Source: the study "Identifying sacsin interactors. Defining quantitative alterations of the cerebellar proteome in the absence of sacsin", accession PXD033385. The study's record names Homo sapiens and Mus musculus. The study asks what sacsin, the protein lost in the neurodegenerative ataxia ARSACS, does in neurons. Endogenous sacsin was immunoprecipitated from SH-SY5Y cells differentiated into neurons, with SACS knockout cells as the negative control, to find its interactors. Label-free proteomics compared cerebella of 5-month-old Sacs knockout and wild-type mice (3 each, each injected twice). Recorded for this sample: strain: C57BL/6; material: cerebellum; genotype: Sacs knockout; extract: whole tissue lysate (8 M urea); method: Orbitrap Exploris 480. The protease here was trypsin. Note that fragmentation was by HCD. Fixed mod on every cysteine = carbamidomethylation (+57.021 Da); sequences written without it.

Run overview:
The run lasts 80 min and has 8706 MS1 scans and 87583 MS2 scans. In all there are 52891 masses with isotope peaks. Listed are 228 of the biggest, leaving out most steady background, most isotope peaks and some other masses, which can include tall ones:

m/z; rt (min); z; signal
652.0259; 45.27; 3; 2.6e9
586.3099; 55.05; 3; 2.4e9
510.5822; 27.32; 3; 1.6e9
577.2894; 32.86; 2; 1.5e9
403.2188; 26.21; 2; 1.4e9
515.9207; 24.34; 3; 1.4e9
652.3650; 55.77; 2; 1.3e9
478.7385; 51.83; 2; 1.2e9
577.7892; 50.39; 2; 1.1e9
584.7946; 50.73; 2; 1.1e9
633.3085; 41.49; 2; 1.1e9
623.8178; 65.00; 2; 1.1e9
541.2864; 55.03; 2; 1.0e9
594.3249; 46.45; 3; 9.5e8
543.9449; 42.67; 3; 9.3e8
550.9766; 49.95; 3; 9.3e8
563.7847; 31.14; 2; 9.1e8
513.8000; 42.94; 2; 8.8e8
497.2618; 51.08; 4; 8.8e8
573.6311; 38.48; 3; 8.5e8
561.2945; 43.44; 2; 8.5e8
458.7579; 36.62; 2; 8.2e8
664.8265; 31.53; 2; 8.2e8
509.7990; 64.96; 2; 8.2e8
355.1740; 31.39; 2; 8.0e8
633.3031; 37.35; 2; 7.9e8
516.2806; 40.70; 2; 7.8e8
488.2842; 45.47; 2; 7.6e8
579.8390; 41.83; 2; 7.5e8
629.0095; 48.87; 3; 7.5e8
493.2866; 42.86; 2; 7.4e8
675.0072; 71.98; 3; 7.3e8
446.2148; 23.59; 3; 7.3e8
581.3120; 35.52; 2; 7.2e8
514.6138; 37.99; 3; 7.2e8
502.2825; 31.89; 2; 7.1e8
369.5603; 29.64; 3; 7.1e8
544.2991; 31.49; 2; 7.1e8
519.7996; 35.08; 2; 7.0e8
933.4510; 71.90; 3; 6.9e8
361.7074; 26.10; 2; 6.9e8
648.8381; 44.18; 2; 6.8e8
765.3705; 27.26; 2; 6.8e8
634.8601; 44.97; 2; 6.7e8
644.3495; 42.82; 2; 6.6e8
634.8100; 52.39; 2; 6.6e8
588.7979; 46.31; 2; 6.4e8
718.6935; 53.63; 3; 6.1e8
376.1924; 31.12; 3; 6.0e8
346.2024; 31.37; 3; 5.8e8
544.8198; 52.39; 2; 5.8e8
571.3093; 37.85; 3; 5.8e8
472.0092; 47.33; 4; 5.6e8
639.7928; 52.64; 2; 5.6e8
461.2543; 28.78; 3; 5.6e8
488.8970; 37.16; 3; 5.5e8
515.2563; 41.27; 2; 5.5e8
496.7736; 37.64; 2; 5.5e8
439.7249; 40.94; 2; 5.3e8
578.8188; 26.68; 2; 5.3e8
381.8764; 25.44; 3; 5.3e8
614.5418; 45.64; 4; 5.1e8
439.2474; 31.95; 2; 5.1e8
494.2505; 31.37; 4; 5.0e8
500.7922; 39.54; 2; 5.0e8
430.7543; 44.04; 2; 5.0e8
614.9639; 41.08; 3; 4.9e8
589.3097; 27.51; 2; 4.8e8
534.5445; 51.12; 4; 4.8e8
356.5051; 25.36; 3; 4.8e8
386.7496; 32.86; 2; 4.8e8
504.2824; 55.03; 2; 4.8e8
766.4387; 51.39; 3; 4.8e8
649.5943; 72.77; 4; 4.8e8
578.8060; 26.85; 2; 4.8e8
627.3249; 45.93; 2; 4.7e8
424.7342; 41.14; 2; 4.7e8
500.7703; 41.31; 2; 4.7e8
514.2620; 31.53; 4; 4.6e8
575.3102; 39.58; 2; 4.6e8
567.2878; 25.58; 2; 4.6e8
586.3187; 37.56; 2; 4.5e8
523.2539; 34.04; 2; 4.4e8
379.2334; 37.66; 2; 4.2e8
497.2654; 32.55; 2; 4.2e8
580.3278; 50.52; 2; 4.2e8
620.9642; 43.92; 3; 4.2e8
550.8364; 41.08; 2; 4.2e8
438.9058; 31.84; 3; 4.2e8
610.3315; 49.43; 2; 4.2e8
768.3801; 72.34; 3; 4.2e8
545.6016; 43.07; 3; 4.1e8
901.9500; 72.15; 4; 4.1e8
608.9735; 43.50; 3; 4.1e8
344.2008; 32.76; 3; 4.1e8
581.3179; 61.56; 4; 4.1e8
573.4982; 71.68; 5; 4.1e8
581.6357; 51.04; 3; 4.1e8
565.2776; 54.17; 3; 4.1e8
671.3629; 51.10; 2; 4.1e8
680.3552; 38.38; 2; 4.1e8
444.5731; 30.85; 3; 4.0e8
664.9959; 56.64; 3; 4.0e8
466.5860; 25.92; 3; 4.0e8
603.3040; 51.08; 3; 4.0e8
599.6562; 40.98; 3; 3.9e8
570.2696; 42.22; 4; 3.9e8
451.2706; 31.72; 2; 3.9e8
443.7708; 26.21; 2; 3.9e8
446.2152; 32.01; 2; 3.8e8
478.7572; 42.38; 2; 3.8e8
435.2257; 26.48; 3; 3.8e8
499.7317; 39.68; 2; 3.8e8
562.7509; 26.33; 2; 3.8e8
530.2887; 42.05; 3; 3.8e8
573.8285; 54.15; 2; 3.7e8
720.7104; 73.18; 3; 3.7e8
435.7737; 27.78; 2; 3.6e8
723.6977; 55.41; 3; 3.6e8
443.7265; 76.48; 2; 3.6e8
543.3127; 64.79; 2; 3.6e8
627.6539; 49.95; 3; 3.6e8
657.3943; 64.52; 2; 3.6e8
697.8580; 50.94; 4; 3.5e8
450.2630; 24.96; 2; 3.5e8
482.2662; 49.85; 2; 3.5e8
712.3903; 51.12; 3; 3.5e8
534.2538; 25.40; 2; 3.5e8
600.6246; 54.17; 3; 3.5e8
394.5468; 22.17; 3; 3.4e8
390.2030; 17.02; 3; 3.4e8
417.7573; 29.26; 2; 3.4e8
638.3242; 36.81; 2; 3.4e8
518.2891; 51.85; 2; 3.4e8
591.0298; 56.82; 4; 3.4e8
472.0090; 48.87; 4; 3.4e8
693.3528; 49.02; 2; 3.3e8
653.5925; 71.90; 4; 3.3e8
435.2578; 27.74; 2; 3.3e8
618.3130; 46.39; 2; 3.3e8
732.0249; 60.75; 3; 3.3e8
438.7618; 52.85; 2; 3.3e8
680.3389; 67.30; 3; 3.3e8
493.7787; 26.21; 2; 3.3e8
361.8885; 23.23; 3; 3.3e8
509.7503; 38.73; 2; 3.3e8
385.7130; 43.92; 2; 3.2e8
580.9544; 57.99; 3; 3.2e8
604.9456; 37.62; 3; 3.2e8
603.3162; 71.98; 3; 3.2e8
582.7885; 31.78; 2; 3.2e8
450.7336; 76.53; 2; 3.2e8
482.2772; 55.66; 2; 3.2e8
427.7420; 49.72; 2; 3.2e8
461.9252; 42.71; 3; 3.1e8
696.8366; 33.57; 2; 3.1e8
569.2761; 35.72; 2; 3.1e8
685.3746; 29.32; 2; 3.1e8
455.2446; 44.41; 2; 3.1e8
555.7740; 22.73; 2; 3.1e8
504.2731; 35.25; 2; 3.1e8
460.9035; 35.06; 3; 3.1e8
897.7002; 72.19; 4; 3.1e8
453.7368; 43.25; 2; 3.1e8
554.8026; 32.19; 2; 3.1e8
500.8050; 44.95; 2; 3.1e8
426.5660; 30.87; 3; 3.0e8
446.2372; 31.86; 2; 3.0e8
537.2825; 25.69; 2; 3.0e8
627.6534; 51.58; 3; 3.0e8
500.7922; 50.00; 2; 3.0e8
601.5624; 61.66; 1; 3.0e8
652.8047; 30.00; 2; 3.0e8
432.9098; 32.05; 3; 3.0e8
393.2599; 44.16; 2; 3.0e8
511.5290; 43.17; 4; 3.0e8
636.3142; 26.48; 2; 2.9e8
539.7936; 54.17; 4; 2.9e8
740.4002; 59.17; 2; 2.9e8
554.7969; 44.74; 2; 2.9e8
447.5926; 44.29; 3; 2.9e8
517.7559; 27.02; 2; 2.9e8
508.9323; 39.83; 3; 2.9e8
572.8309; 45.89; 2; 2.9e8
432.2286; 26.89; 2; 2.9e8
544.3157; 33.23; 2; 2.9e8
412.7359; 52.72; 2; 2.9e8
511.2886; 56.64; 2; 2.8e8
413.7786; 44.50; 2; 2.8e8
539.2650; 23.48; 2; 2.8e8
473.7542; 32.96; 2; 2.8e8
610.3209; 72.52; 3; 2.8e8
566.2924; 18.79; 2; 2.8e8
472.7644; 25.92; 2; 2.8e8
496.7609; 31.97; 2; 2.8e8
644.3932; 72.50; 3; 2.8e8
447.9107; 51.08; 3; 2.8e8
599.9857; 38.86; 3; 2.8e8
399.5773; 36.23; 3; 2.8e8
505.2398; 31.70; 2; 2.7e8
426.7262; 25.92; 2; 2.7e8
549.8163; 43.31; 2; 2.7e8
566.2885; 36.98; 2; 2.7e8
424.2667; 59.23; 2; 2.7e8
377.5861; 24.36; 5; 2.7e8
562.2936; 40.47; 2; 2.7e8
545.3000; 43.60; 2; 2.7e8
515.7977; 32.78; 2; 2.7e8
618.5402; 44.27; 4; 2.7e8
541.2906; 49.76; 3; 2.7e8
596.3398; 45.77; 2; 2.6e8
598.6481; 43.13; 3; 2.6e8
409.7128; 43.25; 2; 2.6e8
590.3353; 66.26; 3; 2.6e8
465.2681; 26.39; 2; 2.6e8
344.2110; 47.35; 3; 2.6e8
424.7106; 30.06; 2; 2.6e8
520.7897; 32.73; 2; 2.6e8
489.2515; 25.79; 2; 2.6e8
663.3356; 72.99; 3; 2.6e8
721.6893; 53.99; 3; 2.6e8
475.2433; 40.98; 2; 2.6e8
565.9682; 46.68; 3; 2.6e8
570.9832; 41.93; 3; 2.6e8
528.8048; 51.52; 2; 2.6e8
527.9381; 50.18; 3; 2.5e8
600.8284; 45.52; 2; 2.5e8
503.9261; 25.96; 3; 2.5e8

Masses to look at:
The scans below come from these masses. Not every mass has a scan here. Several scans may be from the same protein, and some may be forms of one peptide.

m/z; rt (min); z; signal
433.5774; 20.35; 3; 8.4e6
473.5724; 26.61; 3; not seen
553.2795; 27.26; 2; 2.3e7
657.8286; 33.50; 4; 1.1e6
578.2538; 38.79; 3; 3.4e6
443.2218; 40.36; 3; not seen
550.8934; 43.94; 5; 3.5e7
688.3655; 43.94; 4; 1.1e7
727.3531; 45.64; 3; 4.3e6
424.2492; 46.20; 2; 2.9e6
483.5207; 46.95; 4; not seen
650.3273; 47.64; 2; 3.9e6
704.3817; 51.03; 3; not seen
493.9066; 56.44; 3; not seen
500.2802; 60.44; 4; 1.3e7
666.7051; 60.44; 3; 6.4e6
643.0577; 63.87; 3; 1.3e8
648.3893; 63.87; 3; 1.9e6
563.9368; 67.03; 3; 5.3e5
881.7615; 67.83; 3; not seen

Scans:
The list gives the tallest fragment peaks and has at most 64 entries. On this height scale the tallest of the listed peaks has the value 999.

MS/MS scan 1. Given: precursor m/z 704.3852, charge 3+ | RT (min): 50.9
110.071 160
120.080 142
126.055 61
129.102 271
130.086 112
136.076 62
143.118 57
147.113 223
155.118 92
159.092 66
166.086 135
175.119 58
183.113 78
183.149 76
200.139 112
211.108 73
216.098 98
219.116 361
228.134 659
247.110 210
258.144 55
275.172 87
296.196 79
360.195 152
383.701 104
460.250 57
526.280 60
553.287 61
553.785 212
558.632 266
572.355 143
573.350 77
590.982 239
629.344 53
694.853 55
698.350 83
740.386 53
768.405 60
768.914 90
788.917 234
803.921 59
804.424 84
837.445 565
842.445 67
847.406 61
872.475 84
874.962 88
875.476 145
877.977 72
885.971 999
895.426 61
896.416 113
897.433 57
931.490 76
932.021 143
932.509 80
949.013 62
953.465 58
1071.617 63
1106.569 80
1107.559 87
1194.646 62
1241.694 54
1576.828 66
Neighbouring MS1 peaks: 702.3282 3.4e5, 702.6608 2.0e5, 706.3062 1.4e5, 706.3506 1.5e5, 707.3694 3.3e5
Possible sequences: {"INIPPPSVNRTEIVFTGEK": "very likely"}
Fragment assignments: 120.080 = immonium F, 129.102 = y1-H2O, 130.086 = y1-NH3, 147.113 = y1, 200.139 = a2, 211.108 = b2-NH3, 228.134 = b2, 258.144 = y2-H2O, 590.982 = y16^3+, 740.386 = y13^2+, 788.917 = y14^2+, 837.445 = y15^2+, 885.971 = y16^2+, 932.509 = b9, 1576.828 = y14

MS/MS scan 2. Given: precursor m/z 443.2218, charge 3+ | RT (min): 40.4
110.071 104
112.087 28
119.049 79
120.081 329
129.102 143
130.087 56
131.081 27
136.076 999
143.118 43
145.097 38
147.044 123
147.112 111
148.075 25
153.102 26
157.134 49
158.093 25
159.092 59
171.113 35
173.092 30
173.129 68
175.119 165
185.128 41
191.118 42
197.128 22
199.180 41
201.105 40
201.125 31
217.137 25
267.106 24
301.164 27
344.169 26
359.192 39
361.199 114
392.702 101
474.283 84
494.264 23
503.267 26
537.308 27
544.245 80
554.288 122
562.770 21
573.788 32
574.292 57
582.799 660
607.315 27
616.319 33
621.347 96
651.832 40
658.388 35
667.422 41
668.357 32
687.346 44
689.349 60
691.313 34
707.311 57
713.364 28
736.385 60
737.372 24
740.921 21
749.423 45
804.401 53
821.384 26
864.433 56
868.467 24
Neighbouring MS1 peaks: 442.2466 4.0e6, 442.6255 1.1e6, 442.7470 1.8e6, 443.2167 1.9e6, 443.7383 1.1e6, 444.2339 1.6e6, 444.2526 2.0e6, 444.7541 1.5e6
Possible sequences: {"YGSRQDFLWR": "near certain"}
Fragment assignments: 112.087 = immonium R-NH3, 120.081 = immonium F, 136.076 = immonium Y, 158.093 = y1-NH3, 159.092 = immonium W, 175.119 = y1, 301.164 = internal-GSR, 344.169 = y2-NH3, 361.199 = y2, 474.283 = y3, 554.288 = y8^2+, 573.788 = y9-H2O^2+, 574.292 = y9-NH3^2+, 582.799 = y9^2+, 621.347 = y4, 707.311 = b6, 736.385 = y5, 864.433 = y6

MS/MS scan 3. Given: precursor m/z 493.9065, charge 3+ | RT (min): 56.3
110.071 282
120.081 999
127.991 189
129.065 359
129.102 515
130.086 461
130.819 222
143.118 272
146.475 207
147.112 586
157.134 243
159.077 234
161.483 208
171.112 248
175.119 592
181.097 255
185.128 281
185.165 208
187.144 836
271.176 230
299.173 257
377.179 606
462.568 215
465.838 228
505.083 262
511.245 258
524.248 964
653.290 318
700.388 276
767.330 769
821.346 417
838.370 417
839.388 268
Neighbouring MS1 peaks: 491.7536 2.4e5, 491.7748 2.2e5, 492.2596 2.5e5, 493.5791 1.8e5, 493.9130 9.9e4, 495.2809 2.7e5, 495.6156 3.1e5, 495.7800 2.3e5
Possible sequences: {"AGGIETIANEFSDR": "near certain"}
Fragment assignments: 120.081 = immonium F, 129.065 = b2, 143.118 = internal-GI-CO, 157.134 = internal-IA-CO, 171.112 = internal-GI, 175.119 = y1, 185.128 = internal-IA, 271.176 = a4, 299.173 = b4, 377.179 = y3, 511.245 = b6-H2O, 524.248 = y4, 653.290 = y5, 767.330 = y6, 821.346 = y7-NH3, 838.370 = y7

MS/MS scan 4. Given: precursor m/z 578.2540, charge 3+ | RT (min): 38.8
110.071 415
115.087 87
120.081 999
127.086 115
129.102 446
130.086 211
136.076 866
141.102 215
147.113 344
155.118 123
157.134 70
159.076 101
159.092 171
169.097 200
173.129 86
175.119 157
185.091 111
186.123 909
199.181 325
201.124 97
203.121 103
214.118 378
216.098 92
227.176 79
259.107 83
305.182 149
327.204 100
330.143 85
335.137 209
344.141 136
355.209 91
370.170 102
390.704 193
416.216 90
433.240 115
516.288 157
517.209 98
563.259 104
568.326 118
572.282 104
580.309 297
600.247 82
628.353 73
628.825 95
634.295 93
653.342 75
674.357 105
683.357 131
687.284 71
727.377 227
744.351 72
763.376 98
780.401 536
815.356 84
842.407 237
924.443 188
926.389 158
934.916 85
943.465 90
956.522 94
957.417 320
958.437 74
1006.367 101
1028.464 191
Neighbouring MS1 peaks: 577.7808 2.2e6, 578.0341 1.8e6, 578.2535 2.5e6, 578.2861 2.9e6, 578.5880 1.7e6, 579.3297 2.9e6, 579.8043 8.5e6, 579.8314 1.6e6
Possible sequences: {"PSQGM[Oxidation]TSADDFFQGTK": "near certain"}
Fragment assignments: 120.081 = immonium F, 129.102 = y1-H2O, 130.086 = y1-NH3, 147.113 = y1, 185.091 = b2, 305.182 = y3, 370.170 = b4, 416.216 = y4-NH3, 433.240 = y4, 517.209 = b5, 580.309 = y5, 600.247 = b6-H2O, 687.284 = b7-H2O, 727.377 = y6, 842.407 = y7, 957.417 = y8, 1006.367 = b10, 1028.464 = y9

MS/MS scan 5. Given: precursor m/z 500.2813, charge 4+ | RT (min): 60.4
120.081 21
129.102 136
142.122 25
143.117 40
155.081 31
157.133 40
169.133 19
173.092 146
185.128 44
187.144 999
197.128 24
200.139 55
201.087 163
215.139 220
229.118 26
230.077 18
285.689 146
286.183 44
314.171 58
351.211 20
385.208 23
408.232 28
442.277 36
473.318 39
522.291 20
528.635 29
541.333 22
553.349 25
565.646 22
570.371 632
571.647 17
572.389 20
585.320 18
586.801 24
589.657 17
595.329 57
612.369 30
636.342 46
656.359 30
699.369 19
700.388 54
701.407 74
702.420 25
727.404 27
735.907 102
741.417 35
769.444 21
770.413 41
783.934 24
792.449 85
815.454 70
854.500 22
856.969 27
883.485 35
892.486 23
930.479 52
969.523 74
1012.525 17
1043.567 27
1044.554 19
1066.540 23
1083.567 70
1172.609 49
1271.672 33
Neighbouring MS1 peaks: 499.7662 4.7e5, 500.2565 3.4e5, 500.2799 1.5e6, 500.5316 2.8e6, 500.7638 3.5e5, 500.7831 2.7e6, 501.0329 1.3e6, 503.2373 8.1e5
Possible sequences: {"TLAEIAKVELDNMPLRGK": "near certain"}
Fragment assignments: 129.102 = y1-H2O, 157.133 = internal-LA-CO, 173.092 = internal-AE-CO, 185.128 = internal-LA, 187.144 = a2, 197.128 = b2-H2O, 200.139 = internal-AK, 201.087 = internal-AE, 215.139 = b2, 229.118 = internal-VE, 230.077 = internal-DN, 285.689 = y5^2+, 314.171 = internal-LAE, 351.211 = y6^2+, 385.208 = internal-AEIA, 408.232 = y7^2+, 473.318 = y4, 522.291 = y9^2+, 528.635 = y14^3+, 553.349 = y5-NH3, 570.371 = y5, 571.647 = y15^3+, 595.329 = y16^3+, 636.342 = y11^2+, 700.388 = y12^2+, 701.407 = y6, 735.907 = y13^2+, 783.934 = y14-NH3^2+, 792.449 = y14^2+, 815.454 = y7, 856.969 = y15^2+, 883.485 = y16-H2O^2+, 892.486 = y16^2+, 930.479 = y8, 1043.567 = y9, 1172.609 = y10, 1271.672 = y11

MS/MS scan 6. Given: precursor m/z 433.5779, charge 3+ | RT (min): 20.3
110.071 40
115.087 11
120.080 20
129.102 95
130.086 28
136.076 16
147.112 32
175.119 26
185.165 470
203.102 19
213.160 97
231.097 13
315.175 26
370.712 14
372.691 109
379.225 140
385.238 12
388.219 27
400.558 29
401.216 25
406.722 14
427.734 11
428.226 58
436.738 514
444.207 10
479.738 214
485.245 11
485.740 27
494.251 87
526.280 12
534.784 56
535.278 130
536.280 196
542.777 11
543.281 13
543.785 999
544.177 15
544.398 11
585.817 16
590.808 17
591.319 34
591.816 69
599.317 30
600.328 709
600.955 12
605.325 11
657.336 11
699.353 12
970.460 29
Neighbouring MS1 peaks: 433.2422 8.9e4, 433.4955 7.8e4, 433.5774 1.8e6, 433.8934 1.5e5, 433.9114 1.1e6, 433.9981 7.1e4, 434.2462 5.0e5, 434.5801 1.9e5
Possible sequences: {"VIVDDRGRPSGK": "near certain"}
Fragment assignments: 129.102 = y1-H2O, 130.086 = y1-NH3, 147.112 = y1, 185.165 = a2, 213.160 = b2, 370.712 = y7-NH3^2+, 379.225 = y7^2+, 388.219 = y4, 427.734 = y8-H2O^2+, 428.226 = y8-NH3^2+, 436.738 = y8^2+, 485.245 = y9-H2O^2+, 485.740 = y9-NH3^2+, 494.251 = y9^2+, 534.784 = y10-H2O^2+, 535.278 = y10-NH3^2+, 543.785 = y10^2+, 591.319 = y11-H2O^2+, 591.816 = y11-NH3^2+, 600.328 = y11^2+, 970.460 = y9-NH3

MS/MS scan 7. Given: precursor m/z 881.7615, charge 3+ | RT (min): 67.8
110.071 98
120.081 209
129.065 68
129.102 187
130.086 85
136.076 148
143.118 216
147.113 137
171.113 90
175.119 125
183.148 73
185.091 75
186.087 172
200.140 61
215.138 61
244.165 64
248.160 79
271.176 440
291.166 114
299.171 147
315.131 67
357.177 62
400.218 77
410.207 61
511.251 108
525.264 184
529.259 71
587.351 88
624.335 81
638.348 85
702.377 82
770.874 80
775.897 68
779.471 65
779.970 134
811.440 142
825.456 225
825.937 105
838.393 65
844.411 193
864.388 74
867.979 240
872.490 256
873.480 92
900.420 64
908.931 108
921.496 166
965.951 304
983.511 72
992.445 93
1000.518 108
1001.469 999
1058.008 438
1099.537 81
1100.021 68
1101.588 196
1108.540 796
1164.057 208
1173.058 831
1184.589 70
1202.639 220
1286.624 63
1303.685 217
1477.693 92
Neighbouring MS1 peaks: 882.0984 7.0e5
Possible sequences: {"AGGIETIANEFSDRCTPSVISFGSK": "near certain"}
Fragment assignments: 120.081 = immonium F, 129.065 = b2, 129.102 = y1-H2O, 130.086 = y1-NH3, 143.118 = internal-GI-CO, 147.113 = y1, 171.113 = internal-GI, 185.091 = internal-PS, 186.087 = b3, 215.138 = internal-TI, 271.176 = a4, 291.166 = y3, 299.171 = b4, 315.131 = internal-ANE, 357.177 = internal-GGIE, 400.218 = internal-TIAN, 410.207 = b5-H2O, 511.251 = b6-H2O, 525.264 = y5, 529.259 = b6, 624.335 = b7-H2O, 638.348 = y6, 770.874 = y14^2+, 844.411 = y15^2+, 900.420 = y16-NH3^2+, 908.931 = y16^2+, 921.496 = y9, 965.951 = y17^2+, 1001.469 = y18^2+, 1058.008 = y19^2+, 1099.537 = y20-H2O^2+, 1100.021 = y20-NH3^2+, 1108.540 = y20^2+, 1164.057 = y21-H2O^2+, 1173.058 = y21^2+, 1286.624 = y24^2+

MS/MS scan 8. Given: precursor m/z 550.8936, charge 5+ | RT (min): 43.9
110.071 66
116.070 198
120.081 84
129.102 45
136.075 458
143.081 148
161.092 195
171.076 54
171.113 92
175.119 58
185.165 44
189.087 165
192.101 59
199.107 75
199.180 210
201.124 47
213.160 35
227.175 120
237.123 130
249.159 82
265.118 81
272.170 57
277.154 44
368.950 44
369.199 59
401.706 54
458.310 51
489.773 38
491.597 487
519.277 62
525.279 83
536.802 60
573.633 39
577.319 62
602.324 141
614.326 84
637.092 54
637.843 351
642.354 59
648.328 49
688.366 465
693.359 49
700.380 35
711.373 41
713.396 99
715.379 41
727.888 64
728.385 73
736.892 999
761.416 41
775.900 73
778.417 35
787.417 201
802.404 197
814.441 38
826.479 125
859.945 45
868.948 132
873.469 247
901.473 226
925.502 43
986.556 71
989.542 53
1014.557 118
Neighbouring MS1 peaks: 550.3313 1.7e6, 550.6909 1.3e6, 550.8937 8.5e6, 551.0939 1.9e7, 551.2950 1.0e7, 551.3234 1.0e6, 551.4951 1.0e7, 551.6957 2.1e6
Possible sequences: {"STSQRIEVLYTPTAMIRPEPAHPR": "near certain"}
Fragment assignments: 110.071 = immonium H, 136.075 = immonium Y, 161.092 = a2, 171.076 = b2-H2O, 171.113 = internal-TP-CO, 175.119 = y1, 185.165 = internal-VL-CO, 189.087 = b2, 199.107 = internal-TP, 213.160 = internal-VL, 237.123 = internal-YT-CO, 249.159 = internal-LY-CO, 265.118 = internal-YT, 272.170 = y2, 277.154 = internal-LY, 401.706 = b7^2+, 491.597 = y13^3+, 525.279 = y14^3+, 536.802 = y9^2+, 577.319 = y5, 602.324 = y10^2+, 637.843 = y11^2+, 688.366 = b12^2+, 693.359 = y18^3+, 727.888 = y13-H2O^2+, 728.385 = y13-NH3^2+, 736.892 = y13^2+, 778.417 = y14-H2O^2+, 787.417 = y14^2+, 802.404 = b7, 859.945 = y15-H2O^2+, 868.948 = y15^2+, 901.473 = b8, 986.556 = a9, 1014.557 = b9

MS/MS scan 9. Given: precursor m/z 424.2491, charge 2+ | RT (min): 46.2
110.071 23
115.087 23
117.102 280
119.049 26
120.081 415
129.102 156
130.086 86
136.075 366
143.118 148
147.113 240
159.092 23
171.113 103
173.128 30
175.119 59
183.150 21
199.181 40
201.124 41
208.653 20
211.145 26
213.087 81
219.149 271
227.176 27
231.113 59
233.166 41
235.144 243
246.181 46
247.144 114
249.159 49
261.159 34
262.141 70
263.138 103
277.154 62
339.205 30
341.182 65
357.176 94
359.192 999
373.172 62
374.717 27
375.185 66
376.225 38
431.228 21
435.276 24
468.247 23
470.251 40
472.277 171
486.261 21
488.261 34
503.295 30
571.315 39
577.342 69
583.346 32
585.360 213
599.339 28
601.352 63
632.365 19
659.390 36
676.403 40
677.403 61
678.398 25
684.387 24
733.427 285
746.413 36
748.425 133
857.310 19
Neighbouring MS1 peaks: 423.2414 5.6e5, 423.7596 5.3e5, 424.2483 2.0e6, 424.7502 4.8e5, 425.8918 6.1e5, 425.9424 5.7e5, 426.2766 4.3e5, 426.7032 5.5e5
Possible sequences: {"VYLLPDK": "near certain"}
Fragment assignments: 129.102 = y1-H2O, 130.086 = y1-NH3, 136.075 = immonium Y, 147.113 = y1, 183.150 = internal-LP-CO, 199.181 = internal-LL-CO, 211.145 = internal-LP, 213.087 = internal-PD, 227.176 = internal-LL, 235.144 = a2, 249.159 = internal-YL-CO, 262.141 = y2, 263.138 = b2, 277.154 = internal-YL, 341.182 = y3-H2O, 359.192 = y3, 374.717 = y6^2+, 376.225 = b3, 472.277 = y4, 585.360 = y5, 748.425 = y6

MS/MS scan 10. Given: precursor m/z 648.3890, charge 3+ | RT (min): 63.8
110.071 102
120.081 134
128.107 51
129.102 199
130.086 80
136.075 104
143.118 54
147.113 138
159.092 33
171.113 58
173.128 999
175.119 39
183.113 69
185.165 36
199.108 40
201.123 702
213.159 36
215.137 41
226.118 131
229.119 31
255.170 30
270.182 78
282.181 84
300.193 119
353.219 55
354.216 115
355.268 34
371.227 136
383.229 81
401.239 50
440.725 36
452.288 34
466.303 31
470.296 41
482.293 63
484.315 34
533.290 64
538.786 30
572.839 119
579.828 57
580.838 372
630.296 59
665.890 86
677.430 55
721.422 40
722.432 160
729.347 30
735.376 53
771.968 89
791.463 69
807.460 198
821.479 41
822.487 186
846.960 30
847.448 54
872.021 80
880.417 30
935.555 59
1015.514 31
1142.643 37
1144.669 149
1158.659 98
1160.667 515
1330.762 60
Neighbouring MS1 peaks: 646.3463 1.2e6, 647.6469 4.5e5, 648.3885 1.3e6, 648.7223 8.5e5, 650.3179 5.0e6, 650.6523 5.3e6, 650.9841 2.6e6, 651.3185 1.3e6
Possible sequences: {"SLVTVLGIPQKP[Oxidation]IITGYK": "likely"}
Fragment assignments: 129.102 = y1-H2O, 130.086 = y1-NH3, 136.075 = immonium Y, 143.118 = internal-LG-CO, 147.113 = y1, 171.113 = internal-LG, 173.128 = a2, 183.113 = b2-H2O, 185.165 = internal-LV-CO, 201.123 = b2, 213.159 = internal-LV, 215.137 = internal-IT, 226.118 = internal-PQ, 270.182 = internal-VLG, 282.181 = b3-H2O, 300.193 = b3, 354.216 = internal-PQK, 371.227 = internal-TVLG, 383.229 = b4-H2O, 401.239 = b4, 482.293 = b5-H2O, 580.838 = y10^2+, 665.890 = y12^2+, 722.432 = y13^2+, 771.968 = y14^2+, 807.460 = y7, 822.487 = y15^2+, 872.021 = y16^2+, 935.555 = y8, 1160.667 = y10, 1330.762 = y12

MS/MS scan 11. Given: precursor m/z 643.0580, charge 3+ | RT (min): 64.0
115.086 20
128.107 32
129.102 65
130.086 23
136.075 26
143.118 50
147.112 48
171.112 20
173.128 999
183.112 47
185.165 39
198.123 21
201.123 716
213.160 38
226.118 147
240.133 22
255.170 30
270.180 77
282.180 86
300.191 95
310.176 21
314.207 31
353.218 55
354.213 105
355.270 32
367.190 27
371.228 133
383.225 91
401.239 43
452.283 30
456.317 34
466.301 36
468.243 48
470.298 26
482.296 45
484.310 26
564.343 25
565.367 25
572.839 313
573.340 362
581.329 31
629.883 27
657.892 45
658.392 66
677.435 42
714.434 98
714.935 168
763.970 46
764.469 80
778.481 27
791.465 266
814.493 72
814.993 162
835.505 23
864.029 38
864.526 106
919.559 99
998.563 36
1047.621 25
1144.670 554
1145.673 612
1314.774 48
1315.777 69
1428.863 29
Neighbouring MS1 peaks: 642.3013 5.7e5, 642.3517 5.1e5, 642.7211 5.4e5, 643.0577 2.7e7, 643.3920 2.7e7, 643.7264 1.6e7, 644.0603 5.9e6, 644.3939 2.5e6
Possible sequences: {"SLVTVLGIPQKPIITGYK": "near certain"}
Fragment assignments: 129.102 = y1-H2O, 130.086 = y1-NH3, 136.075 = immonium Y, 143.118 = internal-LG-CO, 147.112 = y1, 171.112 = internal-LG, 173.128 = a2, 183.112 = b2-H2O, 185.165 = internal-LV-CO, 198.123 = internal-PQ-CO, 201.123 = b2, 213.160 = internal-LV, 226.118 = internal-PQ, 270.180 = internal-VLG, 282.180 = b3-H2O, 300.191 = b3, 310.176 = y2, 314.207 = internal-LVT, 354.213 = internal-PQK, 371.228 = internal-TVLG, 383.225 = b4-H2O, 401.239 = b4, 468.243 = y4, 482.296 = b5-H2O, 572.839 = y10^2+, 573.340 = y10^2+ isotope, 581.329 = y5, 657.892 = y12^2+, 658.392 = y12^2+ isotope, 677.435 = internal-PQKPII, 714.434 = y13^2+, 714.935 = y13^2+ isotope, 763.970 = y14^2+, 764.469 = y14^2+ isotope, 791.465 = y7, 814.493 = y15^2+, 864.029 = y16^2+, 919.559 = y8, 1047.621 = y9, 1144.670 = y10, 1145.673 = y10 isotope, 1314.774 = y12, 1315.777 = y12 isotope

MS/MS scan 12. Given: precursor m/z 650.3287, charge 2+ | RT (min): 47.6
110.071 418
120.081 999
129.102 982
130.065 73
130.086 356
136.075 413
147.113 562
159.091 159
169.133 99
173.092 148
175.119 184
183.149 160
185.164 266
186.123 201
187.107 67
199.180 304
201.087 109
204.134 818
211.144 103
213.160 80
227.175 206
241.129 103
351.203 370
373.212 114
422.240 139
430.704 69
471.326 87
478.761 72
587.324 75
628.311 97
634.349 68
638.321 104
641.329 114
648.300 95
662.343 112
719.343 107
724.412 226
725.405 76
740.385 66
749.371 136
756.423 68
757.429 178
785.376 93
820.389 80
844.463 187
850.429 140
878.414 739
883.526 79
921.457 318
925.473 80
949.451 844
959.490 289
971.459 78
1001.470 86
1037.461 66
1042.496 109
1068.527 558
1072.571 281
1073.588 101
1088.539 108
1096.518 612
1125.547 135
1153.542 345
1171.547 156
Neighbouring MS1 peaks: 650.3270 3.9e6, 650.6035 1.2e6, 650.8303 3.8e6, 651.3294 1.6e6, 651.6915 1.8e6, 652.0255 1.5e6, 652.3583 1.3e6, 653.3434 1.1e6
Possible sequences: {"TRAWFSEAFGK": "near certain"}
Fragment assignments: 120.081 = immonium F, 129.102 = y1-H2O, 130.086 = y1-NH3, 147.113 = y1, 159.091 = immonium W, 173.092 = internal-EA-CO, 186.123 = y2-H2O, 187.107 = y2-NH3, 201.087 = internal-EA, 204.134 = y2, 241.129 = b2-NH3, 351.203 = y3, 422.240 = y4, 430.704 = b7-H2O^2+, 634.349 = a5, 662.343 = b5, 749.371 = b6, 785.376 = y7, 878.414 = b7, 921.457 = a8, 949.451 = b8, 971.459 = y8, 1042.496 = y9, 1068.527 = a9, 1096.518 = b9, 1125.547 = a10, 1153.542 = b10

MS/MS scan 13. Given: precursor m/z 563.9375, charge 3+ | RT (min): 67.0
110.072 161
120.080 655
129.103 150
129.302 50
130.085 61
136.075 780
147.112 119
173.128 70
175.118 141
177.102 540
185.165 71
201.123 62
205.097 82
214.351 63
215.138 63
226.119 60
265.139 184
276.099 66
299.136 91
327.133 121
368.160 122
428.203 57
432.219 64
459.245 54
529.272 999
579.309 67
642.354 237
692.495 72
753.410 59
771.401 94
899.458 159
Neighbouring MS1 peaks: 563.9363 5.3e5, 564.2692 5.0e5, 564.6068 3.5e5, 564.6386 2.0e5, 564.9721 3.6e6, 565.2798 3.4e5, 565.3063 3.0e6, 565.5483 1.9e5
Possible sequences: {"GFYYLM[Oxidation]QELPQER": "near certain"}
Fragment assignments: 120.080 = immonium F, 136.075 = immonium Y, 175.118 = y1, 177.102 = a2, 205.097 = b2, 226.119 = internal-PQ, 265.139 = y4^2+, 276.099 = internal-M[Oxidation]Q, 299.136 = internal-YY-CO, 327.133 = internal-YY, 368.160 = b3, 432.219 = y3, 529.272 = y4, 642.354 = y5, 771.401 = y6, 899.458 = y7

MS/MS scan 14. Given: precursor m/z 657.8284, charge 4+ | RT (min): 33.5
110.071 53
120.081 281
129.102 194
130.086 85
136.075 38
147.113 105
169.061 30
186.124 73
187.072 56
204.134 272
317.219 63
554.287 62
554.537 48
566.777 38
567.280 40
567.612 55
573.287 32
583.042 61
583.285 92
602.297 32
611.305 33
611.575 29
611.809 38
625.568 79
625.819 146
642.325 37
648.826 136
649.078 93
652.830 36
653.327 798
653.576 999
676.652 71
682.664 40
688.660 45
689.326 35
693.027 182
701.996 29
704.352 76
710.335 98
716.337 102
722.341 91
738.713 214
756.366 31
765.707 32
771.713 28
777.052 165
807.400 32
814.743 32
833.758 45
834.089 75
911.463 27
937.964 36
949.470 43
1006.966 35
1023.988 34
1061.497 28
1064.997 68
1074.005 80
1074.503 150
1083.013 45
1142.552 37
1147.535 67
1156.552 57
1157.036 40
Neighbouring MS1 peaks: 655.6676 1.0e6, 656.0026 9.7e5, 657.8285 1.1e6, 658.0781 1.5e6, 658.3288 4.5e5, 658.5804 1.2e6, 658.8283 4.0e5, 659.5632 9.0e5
Possible sequences: {"EGIDHGVRGTQAPARGDQMSTFLGK": "near certain"}
Fragment assignments: 110.071 = immonium H, 120.081 = immonium F, 129.102 = y1-H2O, 130.086 = y1-NH3, 147.113 = y1, 169.061 = b2-H2O, 186.124 = y2-H2O, 187.072 = b2, 204.134 = y2, 317.219 = y3, 566.777 = b11-H2O^2+, 567.280 = b11-NH3^2+, 573.287 = b17^3+, 583.042 = y22^4+, 602.297 = b12-H2O^2+, 611.305 = b12^2+, 611.809 = y11-NH3^2+, 625.568 = y24^4+, 625.819 = y24^4+ isotope, 653.327 = p-H2O^4+, 653.576 = p-NH3^4+, 688.660 = b20^3+, 693.027 = y20^3+, 704.352 = y13^2+, 722.341 = b21^3+, 738.713 = y21^3+, 777.052 = y22^3+, 814.743 = y23^3+, 833.758 = y24^3+, 834.089 = y24^3+ isotope, 911.463 = y8, 1023.988 = b20-NH3^2+, 1074.005 = b21-H2O^2+, 1074.503 = b21-NH3^2+, 1083.013 = b21^2+, 1147.535 = b22-H2O^2+, 1156.552 = b22^2+

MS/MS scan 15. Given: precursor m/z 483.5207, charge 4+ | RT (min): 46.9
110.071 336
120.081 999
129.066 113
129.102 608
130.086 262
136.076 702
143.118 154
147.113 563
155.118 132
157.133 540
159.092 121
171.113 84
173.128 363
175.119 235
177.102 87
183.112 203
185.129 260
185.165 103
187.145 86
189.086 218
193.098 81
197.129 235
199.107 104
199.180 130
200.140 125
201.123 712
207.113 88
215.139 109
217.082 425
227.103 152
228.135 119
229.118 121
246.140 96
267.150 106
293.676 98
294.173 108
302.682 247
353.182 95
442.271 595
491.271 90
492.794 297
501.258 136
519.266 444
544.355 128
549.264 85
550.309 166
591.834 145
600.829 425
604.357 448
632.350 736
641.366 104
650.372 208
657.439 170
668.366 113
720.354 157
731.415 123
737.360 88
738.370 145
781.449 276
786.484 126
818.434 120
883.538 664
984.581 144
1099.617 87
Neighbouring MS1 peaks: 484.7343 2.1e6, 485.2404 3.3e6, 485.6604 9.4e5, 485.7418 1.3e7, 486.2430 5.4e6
Possible sequences: {"GR[Methyl]GFSIVTDTPELQRLK": "very likely"}
Fragment assignments: 120.081 = immonium F, 129.102 = y1-H2O, 130.086 = y1-NH3, 147.113 = y1, 171.113 = internal-TP-CO, 173.128 = internal-SI-CO, 183.112 = internal-SI-H2O, 189.086 = internal-TD-CO, 199.107 = internal-TP, 200.140 = y3-NH3^2+, 201.123 = internal-SI, 217.082 = internal-TD, 227.103 = internal-PE, 442.271 = y7^2+, 491.271 = a5, 492.794 = y8^2+, 501.258 = b5-H2O, 519.266 = b5, 544.355 = y4, 550.309 = y9^2+, 600.829 = y10^2+, 604.357 = a6, 632.350 = b6, 641.366 = y11-H2O^2+, 650.372 = y11^2+, 657.439 = y5, 731.415 = b7, 786.484 = y6, 883.538 = y7, 984.581 = y8, 1099.617 = y9

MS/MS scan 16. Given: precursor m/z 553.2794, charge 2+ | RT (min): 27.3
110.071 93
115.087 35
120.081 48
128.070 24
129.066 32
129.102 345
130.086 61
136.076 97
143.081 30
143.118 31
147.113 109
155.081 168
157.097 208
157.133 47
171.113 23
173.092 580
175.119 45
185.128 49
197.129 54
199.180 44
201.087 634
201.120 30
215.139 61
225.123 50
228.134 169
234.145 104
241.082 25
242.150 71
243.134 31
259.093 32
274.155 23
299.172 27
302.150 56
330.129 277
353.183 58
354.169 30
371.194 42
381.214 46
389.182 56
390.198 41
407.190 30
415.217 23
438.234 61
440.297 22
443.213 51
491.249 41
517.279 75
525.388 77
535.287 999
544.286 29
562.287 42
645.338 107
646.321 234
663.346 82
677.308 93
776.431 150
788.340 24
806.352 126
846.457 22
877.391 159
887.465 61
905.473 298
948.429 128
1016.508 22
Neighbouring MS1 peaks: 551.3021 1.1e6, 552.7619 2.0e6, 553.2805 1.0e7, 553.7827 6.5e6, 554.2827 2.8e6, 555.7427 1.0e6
Possible sequences: {"AEELQPGFSK": "near certain"}
Fragment assignments: 120.081 = immonium F, 129.102 = y1-H2O, 130.086 = y1-NH3, 147.113 = y1, 155.081 = internal-PG, 173.092 = a2, 201.087 = b2, 215.139 = internal-EL-CO, 225.123 = internal-EL-H2O, 234.145 = y2, 241.082 = internal-EE-H2O, 242.150 = internal-LQ, 243.134 = internal-EL, 259.093 = internal-EE, 302.150 = internal-PGF, 330.129 = b3, 353.183 = internal-ELQ-H2O, 371.194 = internal-ELQ, 381.214 = y3, 389.182 = internal-PGFS, 415.217 = a4, 438.234 = y4, 443.213 = b4, 517.279 = y5-H2O, 535.287 = y5, 645.338 = y6-H2O, 646.321 = y6-NH3, 663.346 = y6, 776.431 = y7, 887.465 = y8-H2O, 905.473 = y8, 1016.508 = y9-H2O

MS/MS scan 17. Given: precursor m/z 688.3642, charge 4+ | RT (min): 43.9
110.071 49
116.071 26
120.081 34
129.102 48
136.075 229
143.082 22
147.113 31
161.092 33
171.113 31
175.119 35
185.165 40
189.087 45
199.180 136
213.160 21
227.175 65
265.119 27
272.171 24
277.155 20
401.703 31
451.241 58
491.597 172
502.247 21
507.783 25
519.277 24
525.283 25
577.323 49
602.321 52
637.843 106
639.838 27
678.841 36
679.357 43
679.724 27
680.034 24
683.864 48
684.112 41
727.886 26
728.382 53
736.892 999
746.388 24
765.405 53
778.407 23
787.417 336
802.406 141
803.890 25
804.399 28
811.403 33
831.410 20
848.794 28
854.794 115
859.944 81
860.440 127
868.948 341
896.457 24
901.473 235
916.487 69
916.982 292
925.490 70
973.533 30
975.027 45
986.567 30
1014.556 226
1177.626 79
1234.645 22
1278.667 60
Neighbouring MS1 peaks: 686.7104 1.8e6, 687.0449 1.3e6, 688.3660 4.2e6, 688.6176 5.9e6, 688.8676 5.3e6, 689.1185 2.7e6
The same neutral mass as scan 8, in a different charge state and at about the same time. The peaks in common include that scan's y5, y10^2+, y11^2+, y13^2+, y13^3+, y14^2+, y14^3+ and y15^2+.
Possible sequences: {"STSQRIEVLYTPTAMIRPEPAHPR": "near certain"}
Fragment assignments: 110.071 = immonium H, 136.075 = immonium Y, 161.092 = a2, 175.119 = y1, 185.165 = internal-VL-CO, 189.087 = b2, 213.160 = internal-VL, 265.119 = internal-YT, 272.171 = y2, 277.155 = internal-LY, 401.703 = b7^2+, 451.241 = b8^2+, 491.597 = y13^3+, 507.783 = b9^2+, 525.283 = y14^3+, 577.323 = y5, 602.321 = y10^2+, 637.843 = y11^2+, 639.838 = b11^2+, 679.357 = b12-H2O^2+, 683.864 = p-H2O^4+, 684.112 = p-NH3^4+, 727.886 = y13-H2O^2+, 728.382 = y13-NH3^2+, 736.892 = y13^2+, 765.405 = b14-H2O^2+, 778.407 = y14-H2O^2+, 787.417 = y14^2+, 802.406 = b7, 831.410 = b15-NH3^2+, 854.794 = y22^3+, 859.944 = y15-H2O^2+, 860.440 = y15-NH3^2+, 868.948 = y15^2+, 901.473 = b8, 916.487 = y16-H2O^2+, 916.982 = y16-NH3^2+, 925.490 = y16^2+, 975.027 = y17^2+, 986.567 = a9, 1014.556 = b9, 1177.626 = b10, 1278.667 = b11

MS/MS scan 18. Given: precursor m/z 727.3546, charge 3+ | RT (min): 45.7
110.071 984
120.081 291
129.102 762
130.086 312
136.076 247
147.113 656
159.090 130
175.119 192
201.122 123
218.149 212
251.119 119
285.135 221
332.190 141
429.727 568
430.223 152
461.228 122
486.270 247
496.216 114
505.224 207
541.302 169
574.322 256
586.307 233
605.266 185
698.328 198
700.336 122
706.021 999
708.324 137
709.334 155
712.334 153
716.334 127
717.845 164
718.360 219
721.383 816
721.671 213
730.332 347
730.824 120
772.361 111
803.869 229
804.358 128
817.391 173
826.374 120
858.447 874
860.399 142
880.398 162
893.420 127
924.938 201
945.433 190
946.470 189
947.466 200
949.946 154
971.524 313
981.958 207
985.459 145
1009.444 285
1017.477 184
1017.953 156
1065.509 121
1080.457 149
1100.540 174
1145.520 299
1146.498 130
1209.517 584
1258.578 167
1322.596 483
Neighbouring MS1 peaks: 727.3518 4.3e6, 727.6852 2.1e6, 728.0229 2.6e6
Possible sequences: {"TYRGM[Oxidation]TPGEAEIHFLENAK": "near certain"}
Fragment assignments: 110.071 = immonium H, 120.081 = immonium F, 129.102 = y1-H2O, 130.086 = y1-NH3, 136.076 = immonium Y, 147.113 = y1, 201.122 = y2-NH3, 218.149 = y2, 285.135 = internal-HF, 332.190 = y3, 429.727 = y7^2+, 461.228 = y4, 486.270 = y8^2+, 496.216 = b9-H2O^2+, 505.224 = b9^2+, 574.322 = y5, 586.307 = y10^2+, 605.266 = b11^2+, 706.021 = p-CH4SO^3+, 708.324 = b6-H2O, 721.383 = y6, 721.671 = p-NH3^3+, 730.332 = b13^2+, 803.869 = b14^2+, 858.447 = y7, 860.399 = b15^2+, 880.398 = b8, 924.938 = b16^2+, 949.946 = y17-NH3^2+, 971.524 = y8, 981.958 = b17^2+, 1009.444 = b9, 1017.477 = b18^2+, 1080.457 = b10, 1145.520 = b11-CH4SO, 1209.517 = b11, 1322.596 = b12

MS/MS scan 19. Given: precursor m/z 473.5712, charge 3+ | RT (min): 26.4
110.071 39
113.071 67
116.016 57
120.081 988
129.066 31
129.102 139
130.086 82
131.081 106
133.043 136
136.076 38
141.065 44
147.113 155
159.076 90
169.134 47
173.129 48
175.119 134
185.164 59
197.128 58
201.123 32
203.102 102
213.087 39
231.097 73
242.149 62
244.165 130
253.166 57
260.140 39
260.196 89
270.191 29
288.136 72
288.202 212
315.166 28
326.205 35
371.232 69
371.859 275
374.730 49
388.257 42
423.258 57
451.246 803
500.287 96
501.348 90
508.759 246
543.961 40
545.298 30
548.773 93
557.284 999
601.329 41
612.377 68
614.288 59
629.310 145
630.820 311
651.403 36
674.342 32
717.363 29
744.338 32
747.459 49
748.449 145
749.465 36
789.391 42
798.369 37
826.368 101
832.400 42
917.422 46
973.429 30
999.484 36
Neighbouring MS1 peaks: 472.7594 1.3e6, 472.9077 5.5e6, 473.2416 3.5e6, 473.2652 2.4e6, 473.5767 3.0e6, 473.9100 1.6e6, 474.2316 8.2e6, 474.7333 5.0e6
Possible sequences: {"GTFPDAREQEIR": "near certain"}
Fragment assignments: 120.081 = immonium F, 131.081 = a2, 141.065 = b2-H2O, 159.076 = b2, 175.119 = y1, 213.087 = internal-PD, 270.191 = y2-H2O, 288.136 = b3-H2O, 288.202 = y2, 371.859 = y9^3+, 451.246 = y7^2+, 508.759 = y8^2+, 545.298 = y4, 548.773 = y9-NH3^2+, 557.284 = y9^2+, 614.288 = b11-NH3^2+, 630.820 = y10^2+, 674.342 = y5, 999.484 = y8-NH3

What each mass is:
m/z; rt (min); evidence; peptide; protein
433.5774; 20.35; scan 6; VIVDDRGRPSGK; Nono
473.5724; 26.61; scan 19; GTFPDAREQEIR; Nono
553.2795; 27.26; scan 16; AEELQPGFSK; Rmdn3
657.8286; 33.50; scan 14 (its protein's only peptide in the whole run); EGIDHGVRGTQAPARGDQMSTFLGK; Slc25a25 (rests on one peptide)
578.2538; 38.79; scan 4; PSQGM[Oxidation]TSADDFFQGTK; Crmp1
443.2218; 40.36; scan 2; YGSRQDFLWR; Rmdn3
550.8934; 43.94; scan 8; STSQRIEVLYTPTAMIRPEPAHPR; Cadm3
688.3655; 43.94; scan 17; STSQRIEVLYTPTAMIRPEPAHPR; Cadm3
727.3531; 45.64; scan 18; TYRGM[Oxidation]TPGEAEIHFLENAK; Epb41l1
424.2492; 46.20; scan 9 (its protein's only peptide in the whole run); VYLLPDK; Syt5 (rests on one peptide)
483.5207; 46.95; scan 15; GR[Methyl]GFSIVTDTPELQRLK; Nebl
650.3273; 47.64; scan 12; TRAWFSEAFGK; Apoc1
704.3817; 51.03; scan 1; INIPPPSVNRTEIVFTGEK; Hdlbp
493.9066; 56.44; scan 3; AGGIETIANEFSDR; Hsph1
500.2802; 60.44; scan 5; TLAEIAKVELDNMPLRGK; Nono
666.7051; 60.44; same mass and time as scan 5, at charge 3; TLAEIAKVELDNMPLRGK; Nono
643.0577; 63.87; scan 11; SLVTVLGIPQKPIITGYK; Cadm3
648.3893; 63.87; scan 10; SLVTVLGIPQKP[Oxidation]IITGYK (uncertain); Cadm3, if the peptide is right
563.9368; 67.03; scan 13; GFYYLM[Oxidation]QELPQER; Acadl
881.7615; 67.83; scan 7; AGGIETIANEFSDRCTPSVISFGSK; Hsph1

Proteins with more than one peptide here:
- Scans 2 and 16: 2 peptides of Regulator of microtubule dynamics protein 3 (Rmdn3, Q3UJU9). These scans cover residues 271-280 and 410-419 of its 470 residues.
- Scans 3 and 7: 2 peptides of Heat shock protein 105 kDa (Hsph1, Q61699). These scans cover residues 20-44 of its 858 residues.
- Scans 5, 6 and 19: 3 peptides of Non-POU domain-containing octamer-binding protein (Nono, Q99K48). These scans cover residues 122-139, 181-192 and 374-385 of its 473 residues.
- Scans 8, 11 and 17: 2 peptides of Cell adhesion molecule 3 (Cadm3, Q99N28). These scans cover residues 120-137 and 220-243 of its 396 residues. Scan 10 may belong here too.